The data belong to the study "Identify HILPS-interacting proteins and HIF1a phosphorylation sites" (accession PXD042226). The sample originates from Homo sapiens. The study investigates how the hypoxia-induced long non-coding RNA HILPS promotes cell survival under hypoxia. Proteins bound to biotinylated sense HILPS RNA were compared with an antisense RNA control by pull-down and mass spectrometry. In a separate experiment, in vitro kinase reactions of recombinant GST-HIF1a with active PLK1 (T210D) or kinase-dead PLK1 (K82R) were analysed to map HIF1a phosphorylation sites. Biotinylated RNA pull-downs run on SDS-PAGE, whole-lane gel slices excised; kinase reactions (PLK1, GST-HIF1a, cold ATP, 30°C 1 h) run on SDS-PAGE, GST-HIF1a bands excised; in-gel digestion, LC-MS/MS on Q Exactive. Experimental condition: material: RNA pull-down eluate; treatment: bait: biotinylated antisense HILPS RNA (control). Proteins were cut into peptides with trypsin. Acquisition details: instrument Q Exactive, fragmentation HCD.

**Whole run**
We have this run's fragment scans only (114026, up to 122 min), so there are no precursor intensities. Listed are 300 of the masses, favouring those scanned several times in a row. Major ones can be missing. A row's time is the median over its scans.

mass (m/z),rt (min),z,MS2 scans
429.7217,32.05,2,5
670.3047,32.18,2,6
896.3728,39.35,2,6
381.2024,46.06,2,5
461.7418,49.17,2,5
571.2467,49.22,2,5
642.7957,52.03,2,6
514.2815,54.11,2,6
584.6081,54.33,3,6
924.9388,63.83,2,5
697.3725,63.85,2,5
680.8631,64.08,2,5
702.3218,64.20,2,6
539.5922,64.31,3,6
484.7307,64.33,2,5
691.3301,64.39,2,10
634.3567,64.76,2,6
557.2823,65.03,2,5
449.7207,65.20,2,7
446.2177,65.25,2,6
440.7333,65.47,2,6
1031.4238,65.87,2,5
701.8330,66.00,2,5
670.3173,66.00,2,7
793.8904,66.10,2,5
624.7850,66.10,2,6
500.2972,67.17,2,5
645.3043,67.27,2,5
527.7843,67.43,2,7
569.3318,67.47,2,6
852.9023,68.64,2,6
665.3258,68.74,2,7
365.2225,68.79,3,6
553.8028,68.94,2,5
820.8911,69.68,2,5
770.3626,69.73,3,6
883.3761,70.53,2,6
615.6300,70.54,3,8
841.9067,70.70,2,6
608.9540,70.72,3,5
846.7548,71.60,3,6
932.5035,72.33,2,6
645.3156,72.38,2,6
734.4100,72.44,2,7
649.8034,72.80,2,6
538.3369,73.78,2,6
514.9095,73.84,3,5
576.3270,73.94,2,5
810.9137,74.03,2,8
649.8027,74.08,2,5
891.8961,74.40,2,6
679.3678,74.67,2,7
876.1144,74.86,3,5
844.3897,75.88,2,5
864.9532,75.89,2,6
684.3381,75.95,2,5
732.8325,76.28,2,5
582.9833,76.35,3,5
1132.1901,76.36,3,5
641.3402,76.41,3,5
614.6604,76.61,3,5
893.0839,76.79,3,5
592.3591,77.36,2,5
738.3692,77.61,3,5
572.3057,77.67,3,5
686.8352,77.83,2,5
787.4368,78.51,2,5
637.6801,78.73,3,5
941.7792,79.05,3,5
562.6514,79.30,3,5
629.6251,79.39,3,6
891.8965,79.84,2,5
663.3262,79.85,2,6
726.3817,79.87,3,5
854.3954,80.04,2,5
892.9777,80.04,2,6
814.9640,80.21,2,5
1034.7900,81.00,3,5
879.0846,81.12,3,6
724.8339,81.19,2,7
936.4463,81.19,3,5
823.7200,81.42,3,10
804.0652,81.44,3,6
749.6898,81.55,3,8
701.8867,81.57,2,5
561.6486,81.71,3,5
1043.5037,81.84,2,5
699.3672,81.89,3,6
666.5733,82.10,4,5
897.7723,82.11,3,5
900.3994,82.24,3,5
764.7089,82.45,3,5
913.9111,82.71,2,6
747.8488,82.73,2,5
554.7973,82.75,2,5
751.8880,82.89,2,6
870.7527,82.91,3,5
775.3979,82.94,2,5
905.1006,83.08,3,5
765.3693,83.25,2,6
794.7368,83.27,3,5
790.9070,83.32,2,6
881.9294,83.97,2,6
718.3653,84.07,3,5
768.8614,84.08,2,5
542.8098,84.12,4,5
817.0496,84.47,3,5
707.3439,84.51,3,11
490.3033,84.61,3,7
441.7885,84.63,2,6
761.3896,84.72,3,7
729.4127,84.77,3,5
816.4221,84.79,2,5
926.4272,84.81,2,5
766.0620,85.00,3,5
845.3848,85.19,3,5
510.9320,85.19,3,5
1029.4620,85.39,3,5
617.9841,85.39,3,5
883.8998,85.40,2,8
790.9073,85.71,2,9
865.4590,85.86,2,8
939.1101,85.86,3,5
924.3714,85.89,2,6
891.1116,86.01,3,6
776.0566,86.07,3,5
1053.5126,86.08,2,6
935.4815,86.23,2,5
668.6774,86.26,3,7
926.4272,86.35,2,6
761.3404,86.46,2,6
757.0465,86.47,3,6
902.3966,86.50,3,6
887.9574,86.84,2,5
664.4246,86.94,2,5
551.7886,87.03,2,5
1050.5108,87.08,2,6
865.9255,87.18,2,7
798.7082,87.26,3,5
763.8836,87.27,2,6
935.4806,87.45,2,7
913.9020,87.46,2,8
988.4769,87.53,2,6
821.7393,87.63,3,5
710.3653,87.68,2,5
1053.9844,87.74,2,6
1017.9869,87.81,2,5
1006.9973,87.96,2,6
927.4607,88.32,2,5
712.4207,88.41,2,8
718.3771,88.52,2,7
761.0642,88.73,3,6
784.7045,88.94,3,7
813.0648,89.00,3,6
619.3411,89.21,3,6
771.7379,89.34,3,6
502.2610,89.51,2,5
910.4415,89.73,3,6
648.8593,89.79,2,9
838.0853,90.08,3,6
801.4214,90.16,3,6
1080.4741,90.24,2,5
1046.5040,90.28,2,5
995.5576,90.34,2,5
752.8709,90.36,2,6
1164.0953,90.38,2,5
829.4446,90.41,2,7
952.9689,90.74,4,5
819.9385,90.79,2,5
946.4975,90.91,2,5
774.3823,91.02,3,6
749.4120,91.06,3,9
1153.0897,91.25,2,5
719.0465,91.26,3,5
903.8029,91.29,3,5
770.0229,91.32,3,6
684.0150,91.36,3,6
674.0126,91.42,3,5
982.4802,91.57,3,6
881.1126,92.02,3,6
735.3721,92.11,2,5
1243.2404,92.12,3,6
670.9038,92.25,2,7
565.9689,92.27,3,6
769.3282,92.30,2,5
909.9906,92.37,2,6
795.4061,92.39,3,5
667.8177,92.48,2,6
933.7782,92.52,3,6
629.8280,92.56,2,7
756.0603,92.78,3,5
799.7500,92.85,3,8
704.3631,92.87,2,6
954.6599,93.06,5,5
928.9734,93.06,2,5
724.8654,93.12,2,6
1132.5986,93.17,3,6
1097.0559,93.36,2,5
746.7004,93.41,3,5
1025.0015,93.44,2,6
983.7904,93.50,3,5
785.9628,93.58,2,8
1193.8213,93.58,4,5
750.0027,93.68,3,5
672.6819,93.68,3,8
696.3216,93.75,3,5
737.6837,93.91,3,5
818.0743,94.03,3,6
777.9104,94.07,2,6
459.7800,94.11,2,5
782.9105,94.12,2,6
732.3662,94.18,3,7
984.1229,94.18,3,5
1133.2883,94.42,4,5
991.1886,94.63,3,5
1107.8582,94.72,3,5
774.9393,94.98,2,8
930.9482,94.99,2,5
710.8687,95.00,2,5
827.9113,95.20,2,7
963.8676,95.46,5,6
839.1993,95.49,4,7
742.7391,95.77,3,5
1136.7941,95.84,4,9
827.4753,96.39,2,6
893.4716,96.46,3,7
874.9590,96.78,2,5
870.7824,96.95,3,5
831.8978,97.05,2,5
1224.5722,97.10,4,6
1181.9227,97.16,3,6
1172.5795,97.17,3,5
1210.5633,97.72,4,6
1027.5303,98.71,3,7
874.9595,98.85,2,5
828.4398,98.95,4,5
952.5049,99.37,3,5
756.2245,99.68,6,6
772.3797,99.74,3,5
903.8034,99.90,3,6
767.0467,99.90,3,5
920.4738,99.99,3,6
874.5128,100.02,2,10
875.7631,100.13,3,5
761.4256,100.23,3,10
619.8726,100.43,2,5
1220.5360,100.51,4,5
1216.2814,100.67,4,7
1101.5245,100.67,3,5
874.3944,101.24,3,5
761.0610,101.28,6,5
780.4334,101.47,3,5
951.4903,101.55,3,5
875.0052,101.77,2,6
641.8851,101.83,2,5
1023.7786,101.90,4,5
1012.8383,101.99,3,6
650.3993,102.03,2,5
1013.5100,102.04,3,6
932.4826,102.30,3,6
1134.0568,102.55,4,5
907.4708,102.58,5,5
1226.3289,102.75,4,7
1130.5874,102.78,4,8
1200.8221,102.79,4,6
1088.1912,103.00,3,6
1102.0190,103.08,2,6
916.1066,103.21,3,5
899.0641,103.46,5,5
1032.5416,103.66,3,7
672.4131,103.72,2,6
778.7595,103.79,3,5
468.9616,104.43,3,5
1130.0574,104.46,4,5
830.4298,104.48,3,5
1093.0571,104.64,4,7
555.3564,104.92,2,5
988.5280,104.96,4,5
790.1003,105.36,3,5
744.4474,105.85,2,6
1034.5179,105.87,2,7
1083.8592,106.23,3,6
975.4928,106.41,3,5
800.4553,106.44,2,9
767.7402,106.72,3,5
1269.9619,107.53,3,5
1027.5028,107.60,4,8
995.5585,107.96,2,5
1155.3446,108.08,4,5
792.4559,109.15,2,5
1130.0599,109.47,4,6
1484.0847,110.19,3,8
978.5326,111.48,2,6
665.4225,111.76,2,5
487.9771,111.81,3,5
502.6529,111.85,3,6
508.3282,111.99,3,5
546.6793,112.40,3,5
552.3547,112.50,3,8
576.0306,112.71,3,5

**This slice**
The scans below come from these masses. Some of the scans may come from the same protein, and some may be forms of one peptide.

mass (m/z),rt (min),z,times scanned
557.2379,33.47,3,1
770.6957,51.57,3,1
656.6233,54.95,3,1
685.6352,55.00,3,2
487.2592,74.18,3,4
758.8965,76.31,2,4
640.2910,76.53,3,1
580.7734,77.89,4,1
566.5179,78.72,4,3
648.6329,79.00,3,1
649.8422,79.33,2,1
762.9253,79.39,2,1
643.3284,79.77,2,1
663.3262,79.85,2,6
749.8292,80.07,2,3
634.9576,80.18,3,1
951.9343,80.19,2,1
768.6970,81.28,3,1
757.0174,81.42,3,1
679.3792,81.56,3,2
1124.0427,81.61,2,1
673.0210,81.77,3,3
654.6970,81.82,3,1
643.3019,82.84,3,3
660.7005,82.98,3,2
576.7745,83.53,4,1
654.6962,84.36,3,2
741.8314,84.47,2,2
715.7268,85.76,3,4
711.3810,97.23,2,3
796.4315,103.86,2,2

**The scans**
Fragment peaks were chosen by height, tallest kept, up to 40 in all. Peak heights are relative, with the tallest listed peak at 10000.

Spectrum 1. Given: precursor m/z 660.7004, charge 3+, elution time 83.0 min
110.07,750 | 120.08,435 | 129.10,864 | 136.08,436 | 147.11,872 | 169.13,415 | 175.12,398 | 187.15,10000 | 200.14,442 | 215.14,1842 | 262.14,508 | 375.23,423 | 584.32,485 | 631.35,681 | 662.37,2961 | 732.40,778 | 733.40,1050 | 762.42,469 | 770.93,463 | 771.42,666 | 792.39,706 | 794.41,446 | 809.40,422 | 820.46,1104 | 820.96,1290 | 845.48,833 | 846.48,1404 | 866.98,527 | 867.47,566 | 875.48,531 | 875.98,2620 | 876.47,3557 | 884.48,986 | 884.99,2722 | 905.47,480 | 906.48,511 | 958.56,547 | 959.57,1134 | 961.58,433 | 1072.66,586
Labelled peaks:
147.11 → y1 +K
262.14 → y2 +N[+0.9840]
375.23 → y3 +L
631.35 → y7
732.40 → y8 +T
845.48 → y9 +L
958.56 → y10 +I
215.14 → b2 +TI
129.10 → y1-H2O
187.15 → a2
110.07 → imm H
Top candidate: TIQVENSHLILTGAGALN[+0.9840]K
Probability correct: 90%
Next best: n/a
From: Acetyl-CoA carboxylase 1 (ACACA, Q13085)

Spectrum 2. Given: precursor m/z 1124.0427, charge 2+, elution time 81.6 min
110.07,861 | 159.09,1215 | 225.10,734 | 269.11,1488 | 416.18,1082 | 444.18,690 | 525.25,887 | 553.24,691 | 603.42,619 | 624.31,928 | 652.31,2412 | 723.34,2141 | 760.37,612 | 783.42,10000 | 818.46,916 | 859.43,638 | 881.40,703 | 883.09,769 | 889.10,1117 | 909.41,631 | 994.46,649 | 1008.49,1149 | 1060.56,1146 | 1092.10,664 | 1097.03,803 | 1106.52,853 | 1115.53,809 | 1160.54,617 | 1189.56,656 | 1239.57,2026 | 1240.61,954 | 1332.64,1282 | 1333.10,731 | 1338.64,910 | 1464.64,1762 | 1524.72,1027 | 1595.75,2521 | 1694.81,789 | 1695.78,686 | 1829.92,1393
Labelled peaks:
783.42 → y6
1239.57 → y10
1338.64 → y11 +V
1524.72 → y12 +W
1595.75 → y13 +A
1694.81 → y14 +V
269.11 → b2 +HM
416.18 → b3 +F
553.24 → b4 +H
652.31 → b5 +V
723.34 → b6 +A
909.41 → b7 +W
1008.49 → b8 +V
1464.64 → b12
624.31 → a5
1115.53 → prec-NH3++
110.07 → imm H
159.09 → imm W
Top candidate: HMFHVAWVDPEDPYKGYR
Probability correct: 90%
Next best: n/a
From: Acetyl-CoA carboxylase 1 (ACACA, Q13085)

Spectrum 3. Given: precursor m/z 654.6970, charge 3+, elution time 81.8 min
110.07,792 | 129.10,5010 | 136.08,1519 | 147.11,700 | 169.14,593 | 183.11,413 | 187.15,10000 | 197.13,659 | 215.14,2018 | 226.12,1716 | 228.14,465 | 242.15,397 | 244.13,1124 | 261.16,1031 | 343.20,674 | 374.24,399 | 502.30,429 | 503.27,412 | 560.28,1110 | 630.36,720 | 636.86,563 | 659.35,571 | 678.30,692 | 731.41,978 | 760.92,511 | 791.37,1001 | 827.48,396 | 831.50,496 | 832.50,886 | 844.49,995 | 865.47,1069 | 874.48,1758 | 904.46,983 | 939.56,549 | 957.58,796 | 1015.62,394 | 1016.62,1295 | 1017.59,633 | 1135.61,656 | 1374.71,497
Labelled peaks:
147.11 → y1 +K
261.16 → y2 +N
374.24 → y3 +L
502.30 → y5 +GA
630.36 → y7 +GA
731.41 → y8 +T
844.49 → y9 +L
957.58 → y10 +I
760.92 → y15++
874.48 → y17++ +QV
215.14 → b2 +TI
343.20 → b3 +Q
503.27 → b9++
129.10 → y1-H2O
244.13 → y2-NH3
939.56 → y10-H2O
865.47 → y17-H2O++
197.13 → b2-H2O
187.15 → a2
228.14 → internal QV
242.15 → internal IQ
110.07 → imm H
Top candidate: TIQVEN[-17.0265]SHLILTGAGALNK
Probability correct: 70%
Next best: n/a
From: Acetyl-CoA carboxylase 1 (ACACA, Q13085), if the peptide is right

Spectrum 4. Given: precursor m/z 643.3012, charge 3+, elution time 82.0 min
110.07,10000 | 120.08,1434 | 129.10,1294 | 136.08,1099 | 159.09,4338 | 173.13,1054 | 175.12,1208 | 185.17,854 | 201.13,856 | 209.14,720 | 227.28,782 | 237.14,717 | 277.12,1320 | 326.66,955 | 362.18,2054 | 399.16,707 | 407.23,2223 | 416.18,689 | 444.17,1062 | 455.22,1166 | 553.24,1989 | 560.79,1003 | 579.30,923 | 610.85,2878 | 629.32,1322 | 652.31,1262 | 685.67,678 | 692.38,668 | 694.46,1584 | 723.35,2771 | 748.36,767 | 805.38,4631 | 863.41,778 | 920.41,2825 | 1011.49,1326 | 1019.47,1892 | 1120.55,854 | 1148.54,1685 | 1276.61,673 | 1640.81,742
Labelled peaks:
407.23 → y3 +PYK
805.38 → y6 +PE[+57.0215]D
920.41 → y7 +D
1019.47 → y8 +V
1276.61 → y10 +AW
416.18 → b3 +HMF
553.24 → b4 +H
277.12 → b4++
652.31 → b5 +V
326.66 → b5++
723.35 → b6 +A
362.18 → b6++
455.22 → b7++ +W
129.10 → y1-H2O
748.36 → y12-NH3++
209.14 → internal HV-CO
237.14 → internal HV
399.16 → internal DPE[+57.0215]
110.07 → imm H
120.08 → imm F
136.08 → imm Y
159.09 → imm W
Top candidate: HMFHVAWVDPE[+57.0215]DPYK
Probability correct: 40%
Next best: HMFHVAWVDPED[+57.0215]PYK (30%)
The fragments leave the site open.
From: Acetyl-CoA carboxylase 1 (ACACA, Q13085), if the peptide is right

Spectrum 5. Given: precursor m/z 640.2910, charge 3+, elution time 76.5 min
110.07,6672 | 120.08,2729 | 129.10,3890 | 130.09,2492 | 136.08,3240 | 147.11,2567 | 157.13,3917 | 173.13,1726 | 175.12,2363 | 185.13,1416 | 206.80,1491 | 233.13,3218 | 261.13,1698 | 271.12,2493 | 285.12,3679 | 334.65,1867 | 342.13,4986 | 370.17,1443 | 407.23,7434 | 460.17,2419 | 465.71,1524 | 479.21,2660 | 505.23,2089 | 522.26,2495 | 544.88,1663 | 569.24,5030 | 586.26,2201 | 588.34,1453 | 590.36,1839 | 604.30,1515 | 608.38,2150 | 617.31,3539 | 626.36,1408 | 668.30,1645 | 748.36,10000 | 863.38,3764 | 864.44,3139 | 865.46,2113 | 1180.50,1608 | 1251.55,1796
Labelled peaks:
147.11 → y1 +K
407.23 → y3 +PY
522.26 → y4 +D
748.36 → y6 +PE
863.38 → y7 +D
1180.50 → y9 +W[+31.9898]V
1251.55 → y10 +A
569.24 → b4
285.12 → b4++
668.30 → b5 +V
334.65 → b5++
370.17 → b6++ +A
479.21 → b7++ +W[+31.9898]
586.26 → b9++ +VD
129.10 → y1-H2O
130.09 → y1-NH3
505.23 → y4-NH3
233.13 → internal PY-CO
261.13 → internal PY
342.13 → internal DPE
110.07 → imm H
120.08 → imm F
136.08 → imm Y
Top candidate: HM[+15.9949]FHVAW[+31.9898]VDPEDPYK
Probability correct: 70%
Next best: HMFH[+15.9949]VAW[+31.9898]VDPEDPYK (10%); H[+15.9949]MFHVAW[+31.9898]VDPEDPYK (5%)
The fragments leave the site open.
From: Acetyl-CoA carboxylase 1 (ACACA, Q13085)

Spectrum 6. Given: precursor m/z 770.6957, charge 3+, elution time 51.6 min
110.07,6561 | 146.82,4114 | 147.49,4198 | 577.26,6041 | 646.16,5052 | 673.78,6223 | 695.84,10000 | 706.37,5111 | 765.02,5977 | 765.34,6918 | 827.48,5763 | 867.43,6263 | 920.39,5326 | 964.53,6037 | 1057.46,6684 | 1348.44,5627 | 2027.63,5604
Labelled peaks:
577.26 → y5
920.39 → y8 +VED
1057.46 → y9 +H
673.78 → y11++ +C[+57.0215]E
827.48 → b8
964.53 → b9 +H
695.84 → b12++ +C[+57.0215]EH
765.02 → prec-NH3+++
110.07 → imm H
Top candidate: RVSALNSVHC[+57.0215]EHVEDEGESR
Probability correct: 90%
Next best: n/a
From: Acetyl-CoA carboxylase 1 (ACACA, Q13085)

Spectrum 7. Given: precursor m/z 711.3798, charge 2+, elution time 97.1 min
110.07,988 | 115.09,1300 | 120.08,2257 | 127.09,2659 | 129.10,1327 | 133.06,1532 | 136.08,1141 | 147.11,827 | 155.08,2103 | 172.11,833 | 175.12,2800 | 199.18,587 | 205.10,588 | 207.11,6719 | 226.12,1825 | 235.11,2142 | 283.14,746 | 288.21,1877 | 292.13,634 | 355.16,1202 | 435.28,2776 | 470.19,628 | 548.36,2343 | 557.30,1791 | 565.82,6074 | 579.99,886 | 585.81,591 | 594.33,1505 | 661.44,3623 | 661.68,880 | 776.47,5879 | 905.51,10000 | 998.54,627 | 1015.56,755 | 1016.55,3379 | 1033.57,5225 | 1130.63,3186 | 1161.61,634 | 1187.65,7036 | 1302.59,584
Labelled peaks:
175.12 → y1 +R
288.21 → y2 +L
435.28 → y3 +F
548.36 → y4 +L
661.44 → y5 +L
776.47 → y6 +D
905.51 → y7 +E
1033.57 → y8 +Q
1130.63 → y9 +P
565.82 → y9++
1187.65 → y10 +G
594.33 → y10++
235.11 → b2 +SF
292.13 → b3 +G
1015.56 → y8-H2O
1016.55 → y8-NH3
557.30 → y9-NH3++
585.81 → y10-NH3++
207.11 → a2
127.09 → internal GP-CO
155.08 → internal GP
205.10 → internal FG
226.12 → internal PQ
283.14 → internal GPQ
355.16 → internal PQE
470.19 → internal PQED
120.08 → imm F
Top candidate: SFGPQEDLLFLR
Probability correct: 99%
Next best: n/a
From: Acetyl-CoA carboxylase 1 (ACACA, Q13085)

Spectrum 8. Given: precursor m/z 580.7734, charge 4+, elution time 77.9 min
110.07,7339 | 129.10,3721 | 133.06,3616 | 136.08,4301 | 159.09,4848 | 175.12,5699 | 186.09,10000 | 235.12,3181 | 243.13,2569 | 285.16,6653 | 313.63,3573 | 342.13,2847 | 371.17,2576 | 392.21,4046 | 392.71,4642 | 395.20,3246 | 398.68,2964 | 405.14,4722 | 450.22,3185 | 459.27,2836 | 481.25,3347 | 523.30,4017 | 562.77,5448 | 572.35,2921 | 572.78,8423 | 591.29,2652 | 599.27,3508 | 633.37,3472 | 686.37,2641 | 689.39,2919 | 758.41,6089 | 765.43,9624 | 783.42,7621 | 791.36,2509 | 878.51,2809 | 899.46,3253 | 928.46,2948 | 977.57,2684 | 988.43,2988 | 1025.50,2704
Labelled peaks:
175.12 → y1 +R
395.20 → y3 +GY
523.30 → y4 +K
686.37 → y5 +Y
783.42 → y6 +P
392.21 → y6++
562.77 → y9++ +PED
342.13 → b2 +H[+57.0215]M[+15.9949]
313.63 → b4++ +FH
398.68 → b6++ +VA
110.07 → imm H
136.08 → imm Y
159.09 → imm W
Top candidate: H[+57.0215]M[+15.9949]FHVAWVDPEDPYKGYR
Probability correct: 40%
Next best: [+57.0215]-HM[+15.9949]FHVAWVDPEDPYKGYR (35%); HM[+15.9949]FH[+57.0215]VAWVDPEDPYKGYR (10%)
The fragments leave the site open.
From: Acetyl-CoA carboxylase 1 (ACACA, Q13085)

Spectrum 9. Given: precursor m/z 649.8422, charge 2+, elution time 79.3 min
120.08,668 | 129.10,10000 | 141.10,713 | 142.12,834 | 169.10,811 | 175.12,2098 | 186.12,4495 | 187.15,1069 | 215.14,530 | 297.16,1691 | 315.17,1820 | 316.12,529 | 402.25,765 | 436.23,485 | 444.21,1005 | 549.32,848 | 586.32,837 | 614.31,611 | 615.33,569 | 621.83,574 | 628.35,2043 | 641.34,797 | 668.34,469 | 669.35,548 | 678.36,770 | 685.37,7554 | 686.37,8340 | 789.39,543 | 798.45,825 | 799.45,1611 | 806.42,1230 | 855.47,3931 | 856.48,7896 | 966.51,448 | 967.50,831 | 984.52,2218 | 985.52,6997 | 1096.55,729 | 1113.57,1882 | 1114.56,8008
Labelled peaks:
175.12 → y1 +R
402.25 → y3 +NL
628.35 → y5 +PE
685.37 → y6 +G
798.45 → y7 +I
855.47 → y8 +G
984.52 → y9 +E
1113.57 → y10 +E
186.12 → b2 +GK
315.17 → b3 +E
444.21 → b4 +E
614.31 → b6 +GI
668.34 → y6-NH3
966.51 → y9-H2O
967.50 → y9-NH3
169.10 → b2-NH3
297.16 → b3-H2O
586.32 → a6
641.34 → prec-NH3++
316.12 → internal EEG
Top candidate: GKEEGIGPENLR
Probability correct: 99%
Next best: n/a
From: Acetyl-CoA carboxylase 1 (ACACA, Q13085)

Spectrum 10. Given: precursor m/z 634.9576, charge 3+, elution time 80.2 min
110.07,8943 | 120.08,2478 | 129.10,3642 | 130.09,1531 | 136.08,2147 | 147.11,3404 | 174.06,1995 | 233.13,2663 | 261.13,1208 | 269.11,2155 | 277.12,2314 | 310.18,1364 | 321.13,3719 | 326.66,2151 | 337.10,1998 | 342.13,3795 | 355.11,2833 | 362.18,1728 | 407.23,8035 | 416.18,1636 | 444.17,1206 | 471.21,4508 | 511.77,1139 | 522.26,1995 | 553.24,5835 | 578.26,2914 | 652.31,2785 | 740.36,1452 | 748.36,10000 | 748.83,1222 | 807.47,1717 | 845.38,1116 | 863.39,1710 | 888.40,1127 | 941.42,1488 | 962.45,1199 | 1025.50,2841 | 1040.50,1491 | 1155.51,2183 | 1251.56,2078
Relative to scan 2, the neutral mass is about 344.22 Da lighter. Shared peaks include scan 2's b2, b3, b4 and b5. Moved by the same mass: that scan's y13 to 1251.56 (y10 here).
Labelled peaks:
147.11 → y1 +K
310.18 → y2 +Y
407.23 → y3 +P
522.26 → y4 +D
748.36 → y6 +PE
863.39 → y7 +D
962.45 → y8 +V
1251.56 → y10 +AW[+31.9898]
269.11 → b2 +HM
416.18 → b3 +F
553.24 → b4 +H
277.12 → b4++
652.31 → b5 +V
326.66 → b5++
362.18 → b6++ +A
941.42 → b7 +W[+31.9898]
471.21 → b7++
1040.50 → b8 +V
1155.51 → b9 +D
578.26 → b9++
748.83 → b12++ +PED
129.10 → y1-H2O
130.09 → y1-NH3
845.38 → y7-H2O
233.13 → internal PY-CO
261.13 → internal PY
342.13 → internal DPE
110.07 → imm H
120.08 → imm F
136.08 → imm Y
Top candidate: HMFHVAW[+31.9898]VDPEDPYK
Probability correct: 90%
Next best: n/a
From: Acetyl-CoA carboxylase 1 (ACACA, Q13085)

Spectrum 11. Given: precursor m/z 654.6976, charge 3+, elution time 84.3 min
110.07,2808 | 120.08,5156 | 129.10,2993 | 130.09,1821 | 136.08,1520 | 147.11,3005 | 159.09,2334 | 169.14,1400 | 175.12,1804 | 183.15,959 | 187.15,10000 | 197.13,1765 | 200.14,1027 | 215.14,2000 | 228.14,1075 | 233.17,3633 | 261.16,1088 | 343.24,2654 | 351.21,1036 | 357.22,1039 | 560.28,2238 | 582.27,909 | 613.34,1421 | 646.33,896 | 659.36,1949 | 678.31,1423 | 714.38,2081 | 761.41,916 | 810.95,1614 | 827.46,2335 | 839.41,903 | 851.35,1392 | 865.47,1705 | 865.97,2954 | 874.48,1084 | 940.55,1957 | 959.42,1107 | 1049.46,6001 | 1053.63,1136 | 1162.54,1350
Labelled peaks:
147.11 → y1 +K
357.22 → y3 +LN[-17.0265]
613.34 → y7
714.38 → y8 +T
827.46 → y9 +L
940.55 → y10 +I
1053.63 → y11 +L
874.48 → y17++
215.14 → b2 +TI
129.10 → y1-H2O
130.09 → y1-NH3
865.47 → y17-H2O++
865.97 → y17-NH3++
197.13 → b2-H2O
187.15 → a2
200.14 → internal QV-CO
228.14 → internal QV
110.07 → imm H
Top candidate: TIQVENSHLILTGAGALN[-17.0265]K
Probability correct: 30%
Next best: n/a
From: Acetyl-CoA carboxylase 1 (ACACA, Q13085), if the peptide is right

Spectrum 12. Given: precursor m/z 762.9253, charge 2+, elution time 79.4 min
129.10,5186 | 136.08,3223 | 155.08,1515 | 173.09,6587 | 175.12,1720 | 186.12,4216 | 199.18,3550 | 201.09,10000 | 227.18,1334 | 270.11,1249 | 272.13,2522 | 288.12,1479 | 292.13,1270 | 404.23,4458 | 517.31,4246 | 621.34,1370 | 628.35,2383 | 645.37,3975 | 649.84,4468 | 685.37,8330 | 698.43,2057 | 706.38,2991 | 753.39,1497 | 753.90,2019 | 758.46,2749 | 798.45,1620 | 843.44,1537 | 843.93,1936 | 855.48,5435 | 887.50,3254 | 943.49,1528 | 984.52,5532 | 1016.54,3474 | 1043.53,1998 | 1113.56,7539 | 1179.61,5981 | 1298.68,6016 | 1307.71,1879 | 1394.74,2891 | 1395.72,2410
Against scan 9, this peptide measures about 226.17 Da heavier. The peaks in common include scan 9's y1, y5, y6, y7, y8, y9 and y10.
Labelled peaks:
175.12 → y1 +R
628.35 → y5
685.37 → y6 +G
798.45 → y7 +I
855.48 → y8 +G
984.52 → y9 +E
1113.56 → y10 +E
621.34 → y11++ +K
1298.68 → y12 +G
649.84 → y12++
706.38 → y13++ +I
227.18 → b2 +II
1394.74 → y13-NH3
199.18 → a2
155.08 → internal GP
186.12 → internal GK
Top candidate: IIGKEEGIGPENLR
Probability correct: 99%
Next best: n/a
From: Acetyl-CoA carboxylase 1 (ACACA, Q13085)

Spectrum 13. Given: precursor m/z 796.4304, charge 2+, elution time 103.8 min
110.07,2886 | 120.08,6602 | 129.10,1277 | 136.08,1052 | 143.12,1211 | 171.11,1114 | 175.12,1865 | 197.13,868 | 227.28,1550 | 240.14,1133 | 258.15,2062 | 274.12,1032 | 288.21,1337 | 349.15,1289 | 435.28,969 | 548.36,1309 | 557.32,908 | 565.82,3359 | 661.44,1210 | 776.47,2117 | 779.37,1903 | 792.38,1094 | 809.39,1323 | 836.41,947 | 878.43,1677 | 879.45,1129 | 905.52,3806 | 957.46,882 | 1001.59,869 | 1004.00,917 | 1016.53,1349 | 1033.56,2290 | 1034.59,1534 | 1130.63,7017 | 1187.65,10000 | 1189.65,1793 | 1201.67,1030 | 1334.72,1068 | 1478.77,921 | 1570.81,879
Relative to scan 7, the neutral mass is about 170.10 Da heavier. The peaks in common include scan 7's y4, y5, y6, y7, y8, y9, y9++ and y10.
Labelled peaks:
175.12 → y1 +R
288.21 → y2 +L
435.28 → y3 +F
548.36 → y4 +L
661.44 → y5 +L
776.47 → y6 +D
905.52 → y7 +E
1033.56 → y8 +Q
1130.63 → y9 +P
565.82 → y9++
1187.65 → y10 +G
1334.72 → y11 +F
1478.77 → y13 +GS
171.11 → b2 +IG
258.15 → b3 +S
240.14 → b3-H2O
143.12 → a2
349.15 → internal GSFG
120.08 → imm F
Top candidate: IGSFGPQEDLLFLR
Probability correct: 99%
Next best: n/a
From: Acetyl-CoA carboxylase 1 (ACACA, Q13085)

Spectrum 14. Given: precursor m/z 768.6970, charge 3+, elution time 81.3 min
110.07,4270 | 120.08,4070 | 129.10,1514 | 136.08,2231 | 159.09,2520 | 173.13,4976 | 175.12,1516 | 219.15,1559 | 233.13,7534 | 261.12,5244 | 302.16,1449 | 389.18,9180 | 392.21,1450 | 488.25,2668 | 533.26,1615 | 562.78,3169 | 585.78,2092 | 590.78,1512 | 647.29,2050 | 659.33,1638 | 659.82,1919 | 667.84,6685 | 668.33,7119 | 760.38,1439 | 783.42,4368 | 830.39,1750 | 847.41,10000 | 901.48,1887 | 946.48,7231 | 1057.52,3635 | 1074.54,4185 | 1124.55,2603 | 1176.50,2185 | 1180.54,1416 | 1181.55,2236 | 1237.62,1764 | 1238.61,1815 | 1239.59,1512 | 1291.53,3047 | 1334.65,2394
Labelled peaks:
175.12 → y1 +R
783.42 → y6
392.21 → y6++
1124.55 → y9 +PED
562.78 → y9++
533.26 → b8++
1180.54 → b9 +D
590.78 → b9++
110.07 → imm H
120.08 → imm F
136.08 → imm Y
159.09 → imm W
Top candidate: H[+57.0215]MFHVAWVDPEDPYKGYR
Probability correct: 15%
Next best: HMFH[+57.0215]VAWVDPEDPYKGYR (15%)
The fragments leave the site open.
From: Acetyl-CoA carboxylase 1 (ACACA, Q13085), if the peptide is right

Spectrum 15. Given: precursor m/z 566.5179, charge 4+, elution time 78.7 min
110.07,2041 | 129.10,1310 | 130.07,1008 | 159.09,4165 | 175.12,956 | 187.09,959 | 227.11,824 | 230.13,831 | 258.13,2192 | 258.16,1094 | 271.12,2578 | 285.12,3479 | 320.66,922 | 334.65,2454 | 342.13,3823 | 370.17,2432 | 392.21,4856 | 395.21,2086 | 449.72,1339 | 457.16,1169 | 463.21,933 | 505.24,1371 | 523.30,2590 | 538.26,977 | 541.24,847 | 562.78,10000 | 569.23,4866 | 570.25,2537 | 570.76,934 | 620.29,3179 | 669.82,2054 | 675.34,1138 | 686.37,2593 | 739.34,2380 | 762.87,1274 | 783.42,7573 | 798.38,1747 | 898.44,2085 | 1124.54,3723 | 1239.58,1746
Labelled peaks:
175.12 → y1 +R
395.21 → y3 +GY
523.30 → y4 +K
686.37 → y5 +Y
783.42 → y6 +P
392.21 → y6++
898.44 → y7 +D
449.72 → y7++
1124.54 → y9 +PE
562.78 → y9++
1239.58 → y10 +D
620.29 → y10++
669.82 → y11++ +V
762.87 → y12++ +W
798.38 → y13++ +A
569.23 → b4
285.12 → b4++
334.65 → b5++ +V
739.34 → b6 +A
370.17 → b6++
463.21 → b7++ +W
570.25 → b9++ +VD
505.24 → y8-H2O++
675.34 → b6-CH4SO
541.24 → a4
227.11 → internal PE
230.13 → internal AW-CO
258.13 → internal AW
342.13 → internal DPE
457.16 → internal DPED
110.07 → imm H
159.09 → imm W
Top candidate: HM[+15.9949]FHVAWVDPEDPYKGYR
Probability correct: 99%
Next best: n/a
From: Acetyl-CoA carboxylase 1 (ACACA, Q13085)

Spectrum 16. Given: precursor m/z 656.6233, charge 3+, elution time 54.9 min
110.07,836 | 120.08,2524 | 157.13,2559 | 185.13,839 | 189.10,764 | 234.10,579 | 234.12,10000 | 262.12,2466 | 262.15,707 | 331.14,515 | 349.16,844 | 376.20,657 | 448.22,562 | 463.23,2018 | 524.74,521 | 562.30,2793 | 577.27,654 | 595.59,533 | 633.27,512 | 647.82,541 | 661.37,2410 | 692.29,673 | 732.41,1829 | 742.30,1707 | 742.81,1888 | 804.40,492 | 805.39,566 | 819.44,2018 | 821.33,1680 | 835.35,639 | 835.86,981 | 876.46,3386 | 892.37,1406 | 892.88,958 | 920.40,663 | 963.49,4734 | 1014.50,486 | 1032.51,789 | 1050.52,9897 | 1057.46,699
Against scan 6, the neutral mass is about 342.22 Da lighter. The peaks in common include scan 6's y5, y8 and y9. Shifted by that mass, divided by the ion's charge: that scan's b12++ to 524.74 (b9++ here).
Labelled peaks:
262.15 → y2 +SR
448.22 → y4 +GE
577.27 → y5 +E
692.29 → y6 +D
821.33 → y7 +E
920.40 → y8 +V
1057.46 → y9 +H
742.30 → y12++ +HC[+57.0215]E
835.35 → y14++ +SV
892.37 → y15++ +N
185.13 → b2 +AL
524.74 → b9++
157.13 → a2
110.07 → imm H
742.81 → y12++ isotope
835.86 → y14++ isotope
Top candidate: ALNSVHC[+57.0215]EHVEDEGESR
Probability correct: 99%
Next best: n/a
From: Acetyl-CoA carboxylase 1 (ACACA, Q13085)

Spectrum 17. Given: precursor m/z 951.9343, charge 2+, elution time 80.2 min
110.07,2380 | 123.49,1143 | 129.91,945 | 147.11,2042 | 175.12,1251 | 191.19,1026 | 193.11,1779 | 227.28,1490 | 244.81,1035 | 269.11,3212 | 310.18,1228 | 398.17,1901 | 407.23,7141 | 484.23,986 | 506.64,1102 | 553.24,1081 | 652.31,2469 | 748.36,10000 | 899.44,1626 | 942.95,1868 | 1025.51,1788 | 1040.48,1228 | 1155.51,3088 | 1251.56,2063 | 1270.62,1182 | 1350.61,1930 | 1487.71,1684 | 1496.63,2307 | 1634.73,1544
Same neutral mass as scan 10, in a different charge state and at about the same time. The peaks in common include that scan's b5, b8, b9, y1, y2, y3, y6 and y10.
Labelled peaks:
147.11 → y1 +K
310.18 → y2 +Y
407.23 → y3 +P
748.36 → y6 +PED
1251.56 → y10
1350.61 → y11 +V
1487.71 → y12 +H
1634.73 → y13 +F
269.11 → b2 +HM
553.24 → b4 +FH
652.31 → b5 +V
1040.48 → b8 +AW[+31.9898]V
1155.51 → b9 +D
1496.63 → b12 +PED
398.17 → b3-H2O
110.07 → imm H
Top candidate: HMFHVAW[+31.9898]VDPEDPYK
Probability correct: 85%
Next best: n/a
From: Acetyl-CoA carboxylase 1 (ACACA, Q13085)

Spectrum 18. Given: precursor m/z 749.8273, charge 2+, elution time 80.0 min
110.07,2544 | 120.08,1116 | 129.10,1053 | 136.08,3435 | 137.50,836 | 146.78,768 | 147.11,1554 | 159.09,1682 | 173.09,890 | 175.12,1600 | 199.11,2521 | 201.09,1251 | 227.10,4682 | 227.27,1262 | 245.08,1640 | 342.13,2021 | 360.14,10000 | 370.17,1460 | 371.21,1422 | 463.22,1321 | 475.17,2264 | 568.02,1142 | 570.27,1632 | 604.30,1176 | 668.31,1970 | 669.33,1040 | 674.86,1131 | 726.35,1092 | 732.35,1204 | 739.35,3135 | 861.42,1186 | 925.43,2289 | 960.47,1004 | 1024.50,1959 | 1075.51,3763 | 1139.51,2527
Relative to scan 15, this peptide measures about 764.40 Da lighter. Shared peaks include that scan's b6, b6++, b7++ and b9++. Shifted by that mass: that scan's y9 to 360.14 (y3 here), y10 to 475.17 (y4 here).
Labelled peaks:
360.14 → y3 +PED
475.17 → y4 +D
668.31 → b5
739.35 → b6 +A
370.17 → b6++
925.43 → b7 +W
463.22 → b7++
1024.50 → b8 +V
1139.51 → b9 +D
570.27 → b9++
245.08 → y2-H2O
342.13 → y3-H2O
604.30 → b5-CH4SO
861.42 → b7-CH4SO
199.11 → internal PE-CO
227.10 → internal PE
110.07 → imm H
120.08 → imm F
159.09 → imm W
Top candidate: HM[+15.9949]FHVAWVDPED
Probability correct: 65%
Next best: HMFH[+15.9949]VAWVDPED (10%); H[+15.9949]MFHVAWVDPED (5%)
The fragments leave the site open.
From: Acetyl-CoA carboxylase 1 (ACACA, Q13085) (or a close relative), if the peptide is right

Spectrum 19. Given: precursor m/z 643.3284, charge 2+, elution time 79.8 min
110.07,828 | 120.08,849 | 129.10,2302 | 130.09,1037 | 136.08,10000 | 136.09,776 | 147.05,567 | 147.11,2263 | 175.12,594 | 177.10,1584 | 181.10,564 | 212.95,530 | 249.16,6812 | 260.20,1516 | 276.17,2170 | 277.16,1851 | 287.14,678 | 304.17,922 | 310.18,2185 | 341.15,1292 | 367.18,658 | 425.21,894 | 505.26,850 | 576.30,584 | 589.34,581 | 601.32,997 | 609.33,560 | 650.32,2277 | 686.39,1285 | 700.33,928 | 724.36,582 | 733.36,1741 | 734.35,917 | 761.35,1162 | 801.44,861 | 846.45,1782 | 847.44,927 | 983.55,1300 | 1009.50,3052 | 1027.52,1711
Labelled peaks:
147.11 → y1 +K
310.18 → y2 +Y
425.21 → y3 +D
650.32 → y5 +PQ
733.36 → y6 +T[-18.0106]
367.18 → y6++
846.45 → y7 +L
1009.50 → y8 +Y
505.26 → y8++
277.16 → b2 +YL
129.10 → y1-H2O
130.09 → y1-NH3
249.16 → a2
181.10 → internal T[-18.0106]P
341.15 → internal PQD
136.08 → imm Y
Top candidate: YLYLT[-18.0106]PQDYK
Probability correct: 90%
Next best: n/a
From: Acetyl-CoA carboxylase 1 (ACACA, Q13085)

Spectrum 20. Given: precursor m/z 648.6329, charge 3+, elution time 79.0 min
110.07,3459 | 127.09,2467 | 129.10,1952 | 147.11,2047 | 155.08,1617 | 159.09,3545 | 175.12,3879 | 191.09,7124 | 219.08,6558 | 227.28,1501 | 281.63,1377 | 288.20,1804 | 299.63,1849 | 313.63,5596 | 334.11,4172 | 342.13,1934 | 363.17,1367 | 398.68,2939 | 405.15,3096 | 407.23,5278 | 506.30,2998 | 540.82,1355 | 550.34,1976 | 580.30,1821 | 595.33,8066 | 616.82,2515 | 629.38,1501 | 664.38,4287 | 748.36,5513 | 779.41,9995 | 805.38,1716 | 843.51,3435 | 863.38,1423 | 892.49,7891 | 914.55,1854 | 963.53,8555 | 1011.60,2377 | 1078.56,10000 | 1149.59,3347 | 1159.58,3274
Compared with scan 17, the neutral mass is about 41.02 Da heavier. Shared peaks include scan 17's y1, y3 and y6.
Labelled peaks:
147.11 → y1 +K
407.23 → y3 +PY
748.36 → y6 +PED
863.38 → y7 +D
313.63 → b4++
363.17 → b5++ +V
398.68 → b6++ +A
129.10 → y1-H2O
342.13 → internal DPE
110.07 → imm H
159.09 → imm W
Top candidate: H[+57.0215]M[+15.9949]FHVAWVDPEDPYK
Probability correct: 55%
Next best: HM[+15.9949]FH[+57.0215]VAWVDPEDPYK (10%); [+57.0215]-HM[+15.9949]FHVAWVDPEDPYK (5%)
The fragments leave the site open.
From: Acetyl-CoA carboxylase 1 (ACACA, Q13085), if the peptide is right

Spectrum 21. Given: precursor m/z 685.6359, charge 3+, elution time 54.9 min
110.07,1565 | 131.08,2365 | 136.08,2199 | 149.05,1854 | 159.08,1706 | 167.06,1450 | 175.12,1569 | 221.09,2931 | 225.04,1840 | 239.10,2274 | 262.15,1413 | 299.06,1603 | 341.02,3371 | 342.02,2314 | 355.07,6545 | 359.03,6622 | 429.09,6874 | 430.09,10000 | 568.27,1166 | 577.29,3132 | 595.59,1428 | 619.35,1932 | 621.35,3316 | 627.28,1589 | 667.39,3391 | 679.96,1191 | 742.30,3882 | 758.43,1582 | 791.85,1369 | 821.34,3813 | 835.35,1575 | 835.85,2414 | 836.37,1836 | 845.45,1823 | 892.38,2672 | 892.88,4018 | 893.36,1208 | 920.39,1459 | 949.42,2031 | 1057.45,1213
Against scan 16, this peptide measures about 87.04 Da heavier. Recurring here: that scan's y2, y7, y8, y9, y12++, y14++ and y15++.
Labelled peaks:
175.12 → y1 +R
262.15 → y2 +S
821.34 → y7
920.39 → y8 +V
1057.45 → y9 +H
742.30 → y12++ +HC[+57.0215]E
791.85 → y13++ +V
835.35 → y14++ +S
892.38 → y15++ +N
159.08 → b2 +SA
131.08 → a2
679.96 → prec-NH3+++
110.07 → imm H
835.85 → y14++ isotope
892.88 → y15++ isotope
Top candidate: SALNSVHC[+57.0215]EHVEDEGESR
Probability correct: 99%
Next best: n/a
From: Acetyl-CoA carboxylase 1 (ACACA, Q13085)

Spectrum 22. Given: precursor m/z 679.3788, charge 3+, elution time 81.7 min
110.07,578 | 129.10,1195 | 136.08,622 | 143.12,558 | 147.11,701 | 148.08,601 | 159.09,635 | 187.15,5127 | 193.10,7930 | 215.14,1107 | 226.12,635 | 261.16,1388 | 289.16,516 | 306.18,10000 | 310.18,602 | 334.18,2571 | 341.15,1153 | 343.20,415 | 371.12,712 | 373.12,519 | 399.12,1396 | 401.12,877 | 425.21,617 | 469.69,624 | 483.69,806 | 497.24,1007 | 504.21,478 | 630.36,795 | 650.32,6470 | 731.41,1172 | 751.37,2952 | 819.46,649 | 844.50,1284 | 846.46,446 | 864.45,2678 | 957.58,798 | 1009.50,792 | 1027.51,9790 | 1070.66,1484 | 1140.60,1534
Labelled peaks:
147.11 → y1 +K
261.16 → y2 +N
630.36 → y7
731.41 → y8 +T
844.50 → y9 +L
957.58 → y10 +I
1070.66 → y11 +L
215.14 → b2 +TI
343.20 → b3 +Q
129.10 → y1-H2O
187.15 → a2
110.07 → imm H
Top candidate: TIQVENSH[+57.0215]LILTGAGALNK
Probability correct: 45%
Next best: TIQVE[+57.0215]NSHLILTGAGALNK (30%)
The fragments leave the site open.
From: Acetyl-CoA carboxylase 1 (ACACA, Q13085), if the peptide is right

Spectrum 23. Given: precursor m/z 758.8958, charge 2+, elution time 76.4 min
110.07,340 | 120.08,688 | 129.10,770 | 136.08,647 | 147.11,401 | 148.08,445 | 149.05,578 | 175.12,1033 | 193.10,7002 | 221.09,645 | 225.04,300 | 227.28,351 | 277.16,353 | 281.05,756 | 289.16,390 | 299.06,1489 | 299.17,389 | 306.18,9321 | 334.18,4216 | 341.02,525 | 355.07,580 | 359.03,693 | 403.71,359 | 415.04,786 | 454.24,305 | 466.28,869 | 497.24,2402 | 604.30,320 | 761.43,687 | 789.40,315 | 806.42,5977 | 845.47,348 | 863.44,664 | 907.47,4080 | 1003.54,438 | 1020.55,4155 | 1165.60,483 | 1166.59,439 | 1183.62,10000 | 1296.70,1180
Labelled peaks:
175.12 → y1 +R
466.28 → y3 +YK
806.42 → y6 +PQD
403.71 → y6++
907.47 → y7 +T
454.24 → y7++
1020.55 → y8 +L
1183.62 → y9 +Y
1296.70 → y10 +L
334.18 → b2 +[+57.0215]-YL
497.24 → b3 +Y
789.40 → y6-NH3
1165.60 → y9-H2O
1166.59 → y9-NH3
193.10 → a1
306.18 → a2
277.16 → internal LY
136.08 → imm Y
Top candidate: [+57.0215]-YLYLTPQDYKR
Probability correct: 85%
Next best: n/a
From: Acetyl-CoA carboxylase 1 (ACACA, Q13085)

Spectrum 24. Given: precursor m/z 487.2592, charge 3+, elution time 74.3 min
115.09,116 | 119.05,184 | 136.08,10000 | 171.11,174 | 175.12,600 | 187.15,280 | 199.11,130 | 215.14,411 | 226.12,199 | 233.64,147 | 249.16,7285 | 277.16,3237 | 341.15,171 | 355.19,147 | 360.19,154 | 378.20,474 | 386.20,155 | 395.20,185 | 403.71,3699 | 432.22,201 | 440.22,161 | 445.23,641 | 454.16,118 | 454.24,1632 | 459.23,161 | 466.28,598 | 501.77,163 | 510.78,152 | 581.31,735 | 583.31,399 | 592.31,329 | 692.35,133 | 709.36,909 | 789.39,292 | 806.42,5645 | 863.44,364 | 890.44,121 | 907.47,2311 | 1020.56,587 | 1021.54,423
Compared with scan 23, the neutral mass is about 57.02 Da lighter. The peaks in common include that scan's y1, y3, y6, y6++, y7, y7++ and y8. Moved by the same mass: that scan's b2 to 277.16, b3 to 440.22.
Labelled peaks:
175.12 → y1 +R
466.28 → y3 +YK
233.64 → y3++
581.31 → y4 +D
709.36 → y5 +Q
355.19 → y5++
806.42 → y6 +P
403.71 → y6++
907.47 → y7 +T
454.24 → y7++
1020.56 → y8 +L
510.78 → y8++
592.31 → y9++ +Y
277.16 → b2 +YL
440.22 → b3 +Y
692.35 → y5-NH3
789.39 → y6-NH3
395.20 → y6-NH3++
890.44 → y7-NH3
445.23 → y7-H2O++
501.77 → y8-H2O++
583.31 → y9-H2O++
249.16 → a2
171.11 → internal TP-CO
187.15 → internal LT-CO
199.11 → internal TP
215.14 → internal LT
226.12 → internal PQ
341.15 → internal PQD
378.20 → internal YLT
136.08 → imm Y
Top candidate: YLYLTPQDYKR
Probability correct: 99%
Next best: n/a
From: Acetyl-CoA carboxylase 1 (ACACA, Q13085)

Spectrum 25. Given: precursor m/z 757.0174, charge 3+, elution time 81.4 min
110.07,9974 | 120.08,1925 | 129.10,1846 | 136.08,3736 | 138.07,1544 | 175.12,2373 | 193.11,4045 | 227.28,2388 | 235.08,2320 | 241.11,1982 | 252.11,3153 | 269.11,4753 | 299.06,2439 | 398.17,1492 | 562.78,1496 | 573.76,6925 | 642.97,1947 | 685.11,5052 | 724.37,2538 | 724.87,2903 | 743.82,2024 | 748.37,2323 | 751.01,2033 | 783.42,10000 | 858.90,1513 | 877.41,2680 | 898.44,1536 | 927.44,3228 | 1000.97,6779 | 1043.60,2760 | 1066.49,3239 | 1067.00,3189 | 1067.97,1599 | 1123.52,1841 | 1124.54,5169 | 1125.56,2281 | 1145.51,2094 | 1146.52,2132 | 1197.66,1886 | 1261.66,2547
Labelled peaks:
175.12 → y1 +R
783.42 → y6
898.44 → y7 +D
1146.52 → y9 +PE[+21.9819]
573.76 → y9++
858.90 → y14++
927.44 → y15++ +H
1000.97 → y16++ +F
1066.49 → y17++ +M
269.11 → b2 +HM
1123.52 → b9
743.82 → b12++ +PE[+21.9819]D
398.17 → b3-H2O
241.11 → a2
751.01 → prec-H2O+++
110.07 → imm H
120.08 → imm F
136.08 → imm Y
Top candidate: HMFHVAWVDPEDPYKGYR plus a sodium ion in place of a proton (+21.982 Da), site not determined
Probability correct: 40%
Next best: n/a
From: Acetyl-CoA carboxylase 1 (ACACA, Q13085), if the peptide is right

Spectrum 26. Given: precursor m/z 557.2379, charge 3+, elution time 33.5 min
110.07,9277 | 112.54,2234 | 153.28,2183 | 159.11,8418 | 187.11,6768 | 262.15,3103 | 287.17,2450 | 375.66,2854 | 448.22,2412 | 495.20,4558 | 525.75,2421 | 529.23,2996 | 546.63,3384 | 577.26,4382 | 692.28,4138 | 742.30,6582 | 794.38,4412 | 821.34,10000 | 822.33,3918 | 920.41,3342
Relative to scan 16, this peptide measures about 298.16 Da lighter. Recurring here: scan 16's y2, y4, y5, y6, y7, y8 and y12++. Shifted by that mass, divided by the ion's charge: scan 16's b9++ to 375.66 (b6++ here).
Labelled peaks:
262.15 → y2 +SR
448.22 → y4 +GE
577.26 → y5 +E
692.28 → y6 +D
821.34 → y7 +E
920.41 → y8 +V
529.23 → y9++ +H
742.30 → y12++ +HC[+57.0215]E
187.11 → b2 +SV
375.66 → b6++
159.11 → a2
110.07 → imm H
Top candidate: SVHC[+57.0215]EHVEDEGESR
Probability correct: 99%
Next best: n/a
From: Acetyl-CoA carboxylase 1 (ACACA, Q13085)

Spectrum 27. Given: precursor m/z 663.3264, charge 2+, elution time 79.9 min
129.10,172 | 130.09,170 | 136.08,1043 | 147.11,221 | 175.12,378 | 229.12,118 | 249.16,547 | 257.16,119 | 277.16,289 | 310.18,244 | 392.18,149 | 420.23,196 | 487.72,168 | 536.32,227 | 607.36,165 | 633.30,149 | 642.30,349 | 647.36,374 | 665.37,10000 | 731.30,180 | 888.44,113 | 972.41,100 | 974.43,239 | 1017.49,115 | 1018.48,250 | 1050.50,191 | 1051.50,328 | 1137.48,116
Labelled peaks:
147.11 → y1 +K
310.18 → y2 +Y
277.16 → b2 +YL
129.10 → y1-H2O
130.09 → y1-NH3
249.16 → a2
136.08 → imm Y
Top candidate: YLYLTPQDYK with a sodium ion in place of a proton (+21.982 Da); the site is not settled
Probability correct: 40%
Next best: n/a
From: Acetyl-CoA carboxylase 1 (ACACA, Q13085), if the peptide is right

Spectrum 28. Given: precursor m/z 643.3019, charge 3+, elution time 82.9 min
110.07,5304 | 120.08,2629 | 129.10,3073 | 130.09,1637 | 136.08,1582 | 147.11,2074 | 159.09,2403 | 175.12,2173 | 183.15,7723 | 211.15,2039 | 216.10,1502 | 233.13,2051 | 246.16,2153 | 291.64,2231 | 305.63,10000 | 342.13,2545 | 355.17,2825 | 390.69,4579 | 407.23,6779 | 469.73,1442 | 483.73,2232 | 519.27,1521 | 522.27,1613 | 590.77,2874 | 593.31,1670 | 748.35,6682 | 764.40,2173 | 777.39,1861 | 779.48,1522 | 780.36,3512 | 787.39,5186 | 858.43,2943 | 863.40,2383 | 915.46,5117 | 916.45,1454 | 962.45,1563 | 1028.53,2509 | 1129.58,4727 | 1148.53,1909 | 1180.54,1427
Labelled peaks:
147.11 → y1 +K
407.23 → y3 +PY
748.35 → y6 +PED
962.45 → y8 +VD
1148.53 → y9 +W
305.63 → b4++
355.17 → b5++ +V
780.36 → b6 +A
390.69 → b6++
483.73 → b7++ +W
1180.54 → b9 +VD
590.77 → b9++
129.10 → y1-H2O
130.09 → y1-NH3
110.07 → imm H
120.08 → imm F
136.08 → imm Y
159.09 → imm W
Top candidate: H[+57.0215]MFHVAWVDPEDPYK
Probability correct: 35%
Next best: HMFH[+57.0215]VAWVDPEDPYK (25%); HM[+57.0215]FHVAWVDPEDPYK (10%)
The fragments leave the site open.
From: Acetyl-CoA carboxylase 1 (ACACA, Q13085), if the peptide is right

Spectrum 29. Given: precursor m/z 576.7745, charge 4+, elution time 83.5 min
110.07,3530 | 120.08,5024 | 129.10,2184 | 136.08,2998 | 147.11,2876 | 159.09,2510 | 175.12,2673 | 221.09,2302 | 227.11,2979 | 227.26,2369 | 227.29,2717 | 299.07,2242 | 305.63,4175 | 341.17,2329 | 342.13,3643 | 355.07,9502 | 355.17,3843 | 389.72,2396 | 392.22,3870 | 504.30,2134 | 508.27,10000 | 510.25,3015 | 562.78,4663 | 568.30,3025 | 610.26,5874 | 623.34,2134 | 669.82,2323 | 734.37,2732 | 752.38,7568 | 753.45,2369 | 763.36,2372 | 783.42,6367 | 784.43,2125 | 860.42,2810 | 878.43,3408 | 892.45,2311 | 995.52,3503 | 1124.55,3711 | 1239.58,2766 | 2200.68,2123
Labelled peaks:
175.12 → y1 +R
783.42 → y6
392.22 → y6++
1124.55 → y9 +PED
562.78 → y9++
1239.58 → y10 +D
669.82 → y11++ +V
610.26 → b4
305.63 → b4++
355.17 → b5++ +V
342.13 → internal DPE
110.07 → imm H
120.08 → imm F
136.08 → imm Y
159.09 → imm W
Top candidate: [+57.0215]-HMFHVAWVDPEDPYKGYR
Probability correct: 15%
Next best: H[+57.0215]MFHVAWVDPEDPYKGYR (10%); HMFH[+57.0215]VAWVDPEDPYKGYR (10%)
The fragments leave the site open.
From: Acetyl-CoA carboxylase 1 (ACACA, Q13085), if the peptide is right

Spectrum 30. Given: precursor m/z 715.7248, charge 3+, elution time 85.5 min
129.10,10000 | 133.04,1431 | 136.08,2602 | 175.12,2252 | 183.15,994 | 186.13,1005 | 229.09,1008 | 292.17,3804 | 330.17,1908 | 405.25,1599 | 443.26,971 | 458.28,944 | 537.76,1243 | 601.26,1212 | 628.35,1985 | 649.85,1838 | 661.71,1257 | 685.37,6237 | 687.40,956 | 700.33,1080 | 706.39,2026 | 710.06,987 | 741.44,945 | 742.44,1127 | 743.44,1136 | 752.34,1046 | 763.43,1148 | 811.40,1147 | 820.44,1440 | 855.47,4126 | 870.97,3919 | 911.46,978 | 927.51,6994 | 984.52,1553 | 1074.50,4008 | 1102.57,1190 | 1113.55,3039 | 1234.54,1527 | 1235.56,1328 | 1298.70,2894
Against scan 12, this peptide measures about 620.32 Da heavier. Recurring here: that scan's y5, y6, y8, y9, y10, y12, y12++ and y13++.
Labelled peaks:
175.12 → y1 +R
628.35 → y5
685.37 → y6 +G
855.47 → y8 +GI
984.52 → y9 +E
1113.55 → y10 +E
1298.70 → y12 +GK
649.85 → y12++
706.39 → y13++ +I
820.44 → y15++ +DI
870.97 → y16++ +T
927.51 → y17++ +I
292.17 → b2 +YK
405.25 → b3 +I
710.06 → prec-NH3+++
186.13 → internal GK
330.17 → internal ITD
443.26 → internal ITDI
136.08 → imm Y
Top candidate: YKITDIIGKEEGIGPENLR
Probability correct: 99%
Next best: n/a
From: Acetyl-CoA carboxylase 1 (ACACA, Q13085)

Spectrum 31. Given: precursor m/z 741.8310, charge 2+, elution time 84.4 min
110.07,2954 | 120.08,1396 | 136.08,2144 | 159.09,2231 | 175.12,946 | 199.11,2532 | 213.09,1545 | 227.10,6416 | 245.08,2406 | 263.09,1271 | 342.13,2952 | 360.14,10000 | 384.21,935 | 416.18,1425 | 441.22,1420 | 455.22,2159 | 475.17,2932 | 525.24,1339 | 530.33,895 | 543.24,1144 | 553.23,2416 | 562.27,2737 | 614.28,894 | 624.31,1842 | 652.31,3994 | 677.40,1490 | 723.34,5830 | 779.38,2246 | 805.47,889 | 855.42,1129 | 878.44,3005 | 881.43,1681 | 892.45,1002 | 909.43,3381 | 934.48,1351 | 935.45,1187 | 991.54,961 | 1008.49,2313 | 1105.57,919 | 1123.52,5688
Relative to scan 2, the neutral mass is about 764.42 Da lighter. Recurring here: that scan's b3, b4, b5, b6, b7 and b8.
Labelled peaks:
263.09 → y2 +ED
360.14 → y3 +P
475.17 → y4 +D
416.18 → b3 +HMF
553.23 → b4 +H
652.31 → b5 +V
723.34 → b6 +A
909.43 → b7 +W
455.22 → b7++
1008.49 → b8 +V
1123.52 → b9 +D
562.27 → b9++
245.08 → y2-H2O
342.13 → y3-H2O
525.24 → y9-H2O++
624.31 → a5
881.43 → a7
199.11 → internal PE-CO
213.09 → internal DP
227.10 → internal PE
384.21 → internal FHV
110.07 → imm H
120.08 → imm F
159.09 → imm W
Top candidate: HMFHVAWVDPED
Probability correct: 99%
Next best: n/a
From: Acetyl-CoA carboxylase 1 (ACACA, Q13085) (or a close relative)

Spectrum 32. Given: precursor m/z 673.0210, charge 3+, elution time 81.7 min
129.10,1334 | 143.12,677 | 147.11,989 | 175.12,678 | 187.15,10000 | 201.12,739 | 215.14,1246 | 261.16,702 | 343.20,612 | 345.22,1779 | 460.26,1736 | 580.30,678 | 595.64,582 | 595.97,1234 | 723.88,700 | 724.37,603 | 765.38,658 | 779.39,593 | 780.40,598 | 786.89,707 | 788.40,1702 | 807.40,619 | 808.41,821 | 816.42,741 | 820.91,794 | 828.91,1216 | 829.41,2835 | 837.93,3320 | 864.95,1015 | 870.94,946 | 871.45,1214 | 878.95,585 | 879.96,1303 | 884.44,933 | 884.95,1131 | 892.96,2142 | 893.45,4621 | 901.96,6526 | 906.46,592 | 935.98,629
Labelled peaks:
147.11 → y1 +K
261.16 → y2 +N
788.40 → y15++
837.93 → y16++ +V
901.96 → y17++ +Q
215.14 → b2 +TI
343.20 → b3 +Q
786.89 → b15++
878.95 → b17++ +AL
935.98 → b18++ +N
129.10 → y1-H2O
779.39 → y15-H2O++
829.41 → y16-NH3++
892.96 → y17-H2O++
893.45 → y17-NH3++
187.15 → a2
Top candidate: TIQVENSHLILTGAGALNK plus a calcium ion in place of two protons (+37.947 Da), site not determined
Probability correct: 40%
Next best: n/a
From: Acetyl-CoA carboxylase 1 (ACACA, Q13085), if the peptide is right

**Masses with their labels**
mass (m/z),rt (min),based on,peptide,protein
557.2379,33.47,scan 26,SVHC[+57.0215]EHVEDEGESR,ACACA
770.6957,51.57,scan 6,RVSALNSVHC[+57.0215]EHVEDEGESR,ACACA
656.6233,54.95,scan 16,ALNSVHC[+57.0215]EHVEDEGESR,ACACA
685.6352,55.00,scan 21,SALNSVHC[+57.0215]EHVEDEGESR,ACACA
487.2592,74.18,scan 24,YLYLTPQDYKR,ACACA
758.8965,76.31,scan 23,[+57.0215]-YLYLTPQDYKR,ACACA
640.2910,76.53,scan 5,HM[+15.9949]FHVAW[+31.9898]VDPEDPYK (site uncertain),ACACA
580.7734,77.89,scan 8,H[+57.0215]M[+15.9949]FHVAWVDPEDPYKGYR (site uncertain),ACACA
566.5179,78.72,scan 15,HM[+15.9949]FHVAWVDPEDPYKGYR,ACACA
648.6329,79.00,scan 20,H[+57.0215]M[+15.9949]FHVAWVDPEDPYK (uncertain),"ACACA, if the peptide is right"
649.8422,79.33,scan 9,GKEEGIGPENLR,ACACA
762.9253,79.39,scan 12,IIGKEEGIGPENLR,ACACA
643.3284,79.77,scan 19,YLYLT[-18.0106]PQDYK,ACACA
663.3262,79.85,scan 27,YLYLTPQDYK with a sodium ion in place of a proton (+21.982 Da); the site is not settled (only a guess),"ACACA, if the peptide is right"
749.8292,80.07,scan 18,HM[+15.9949]FHVAWVDPED (uncertain),"ACACA (or a close relative), if the peptide is right"
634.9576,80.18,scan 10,HMFHVAW[+31.9898]VDPEDPYK,ACACA
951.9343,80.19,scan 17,HMFHVAW[+31.9898]VDPEDPYK,ACACA
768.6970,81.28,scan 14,H[+57.0215]MFHVAWVDPEDPYKGYR (only a guess),"ACACA, if the peptide is right"
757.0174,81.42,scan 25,"HMFHVAWVDPEDPYKGYR, carrying a sodium ion in place of a proton (+21.982 Da) at an undetermined site (only a guess)","ACACA, if the peptide is right"
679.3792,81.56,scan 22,TIQVENSH[+57.0215]LILTGAGALNK (only a guess),"ACACA, if the peptide is right"
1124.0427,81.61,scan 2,HMFHVAWVDPEDPYKGYR,ACACA
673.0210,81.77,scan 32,"TIQVENSHLILTGAGALNK plus a calcium ion in place of two protons (+37.947 Da), site not determined (only a guess)","ACACA, if the peptide is right"
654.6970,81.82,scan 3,TIQVEN[-17.0265]SHLILTGAGALNK (uncertain),"ACACA, if the peptide is right"
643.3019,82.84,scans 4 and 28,HMFHVAWVDPE[+57.0215]DPYK (only a guess),"ACACA, if the peptide is right"
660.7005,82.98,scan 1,TIQVENSHLILTGAGALN[+0.9840]K,ACACA
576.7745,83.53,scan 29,[+57.0215]-HMFHVAWVDPEDPYKGYR (only a guess),"ACACA, if the peptide is right"
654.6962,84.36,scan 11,TIQVENSHLILTGAGALN[-17.0265]K (only a guess),"ACACA, if the peptide is right"
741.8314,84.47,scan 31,HMFHVAWVDPED,ACACA (or a close relative)
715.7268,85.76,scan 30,YKITDIIGKEEGIGPENLR,ACACA
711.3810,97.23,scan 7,SFGPQEDLLFLR,ACACA
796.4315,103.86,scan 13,IGSFGPQEDLLFLR,ACACA

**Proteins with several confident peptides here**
- Scans 1, 2, 5, 6, 7, 8, 9, 10, 12, 13, 15, 16, 17, 19, 21, 23, 24, 26, 30 and 31: 15 peptides of Acetyl-CoA carboxylase 1 (ACACA, Q13085). These scans cover residues 1688-1701, 1732-1798 and 1838-1856 of its 2346 residues. 1 of the peptides could also come from a close relative. Scans 3, 4, 11, 14, 18, 20, 22, 25, 27, 28, 29 and 32 may belong here too.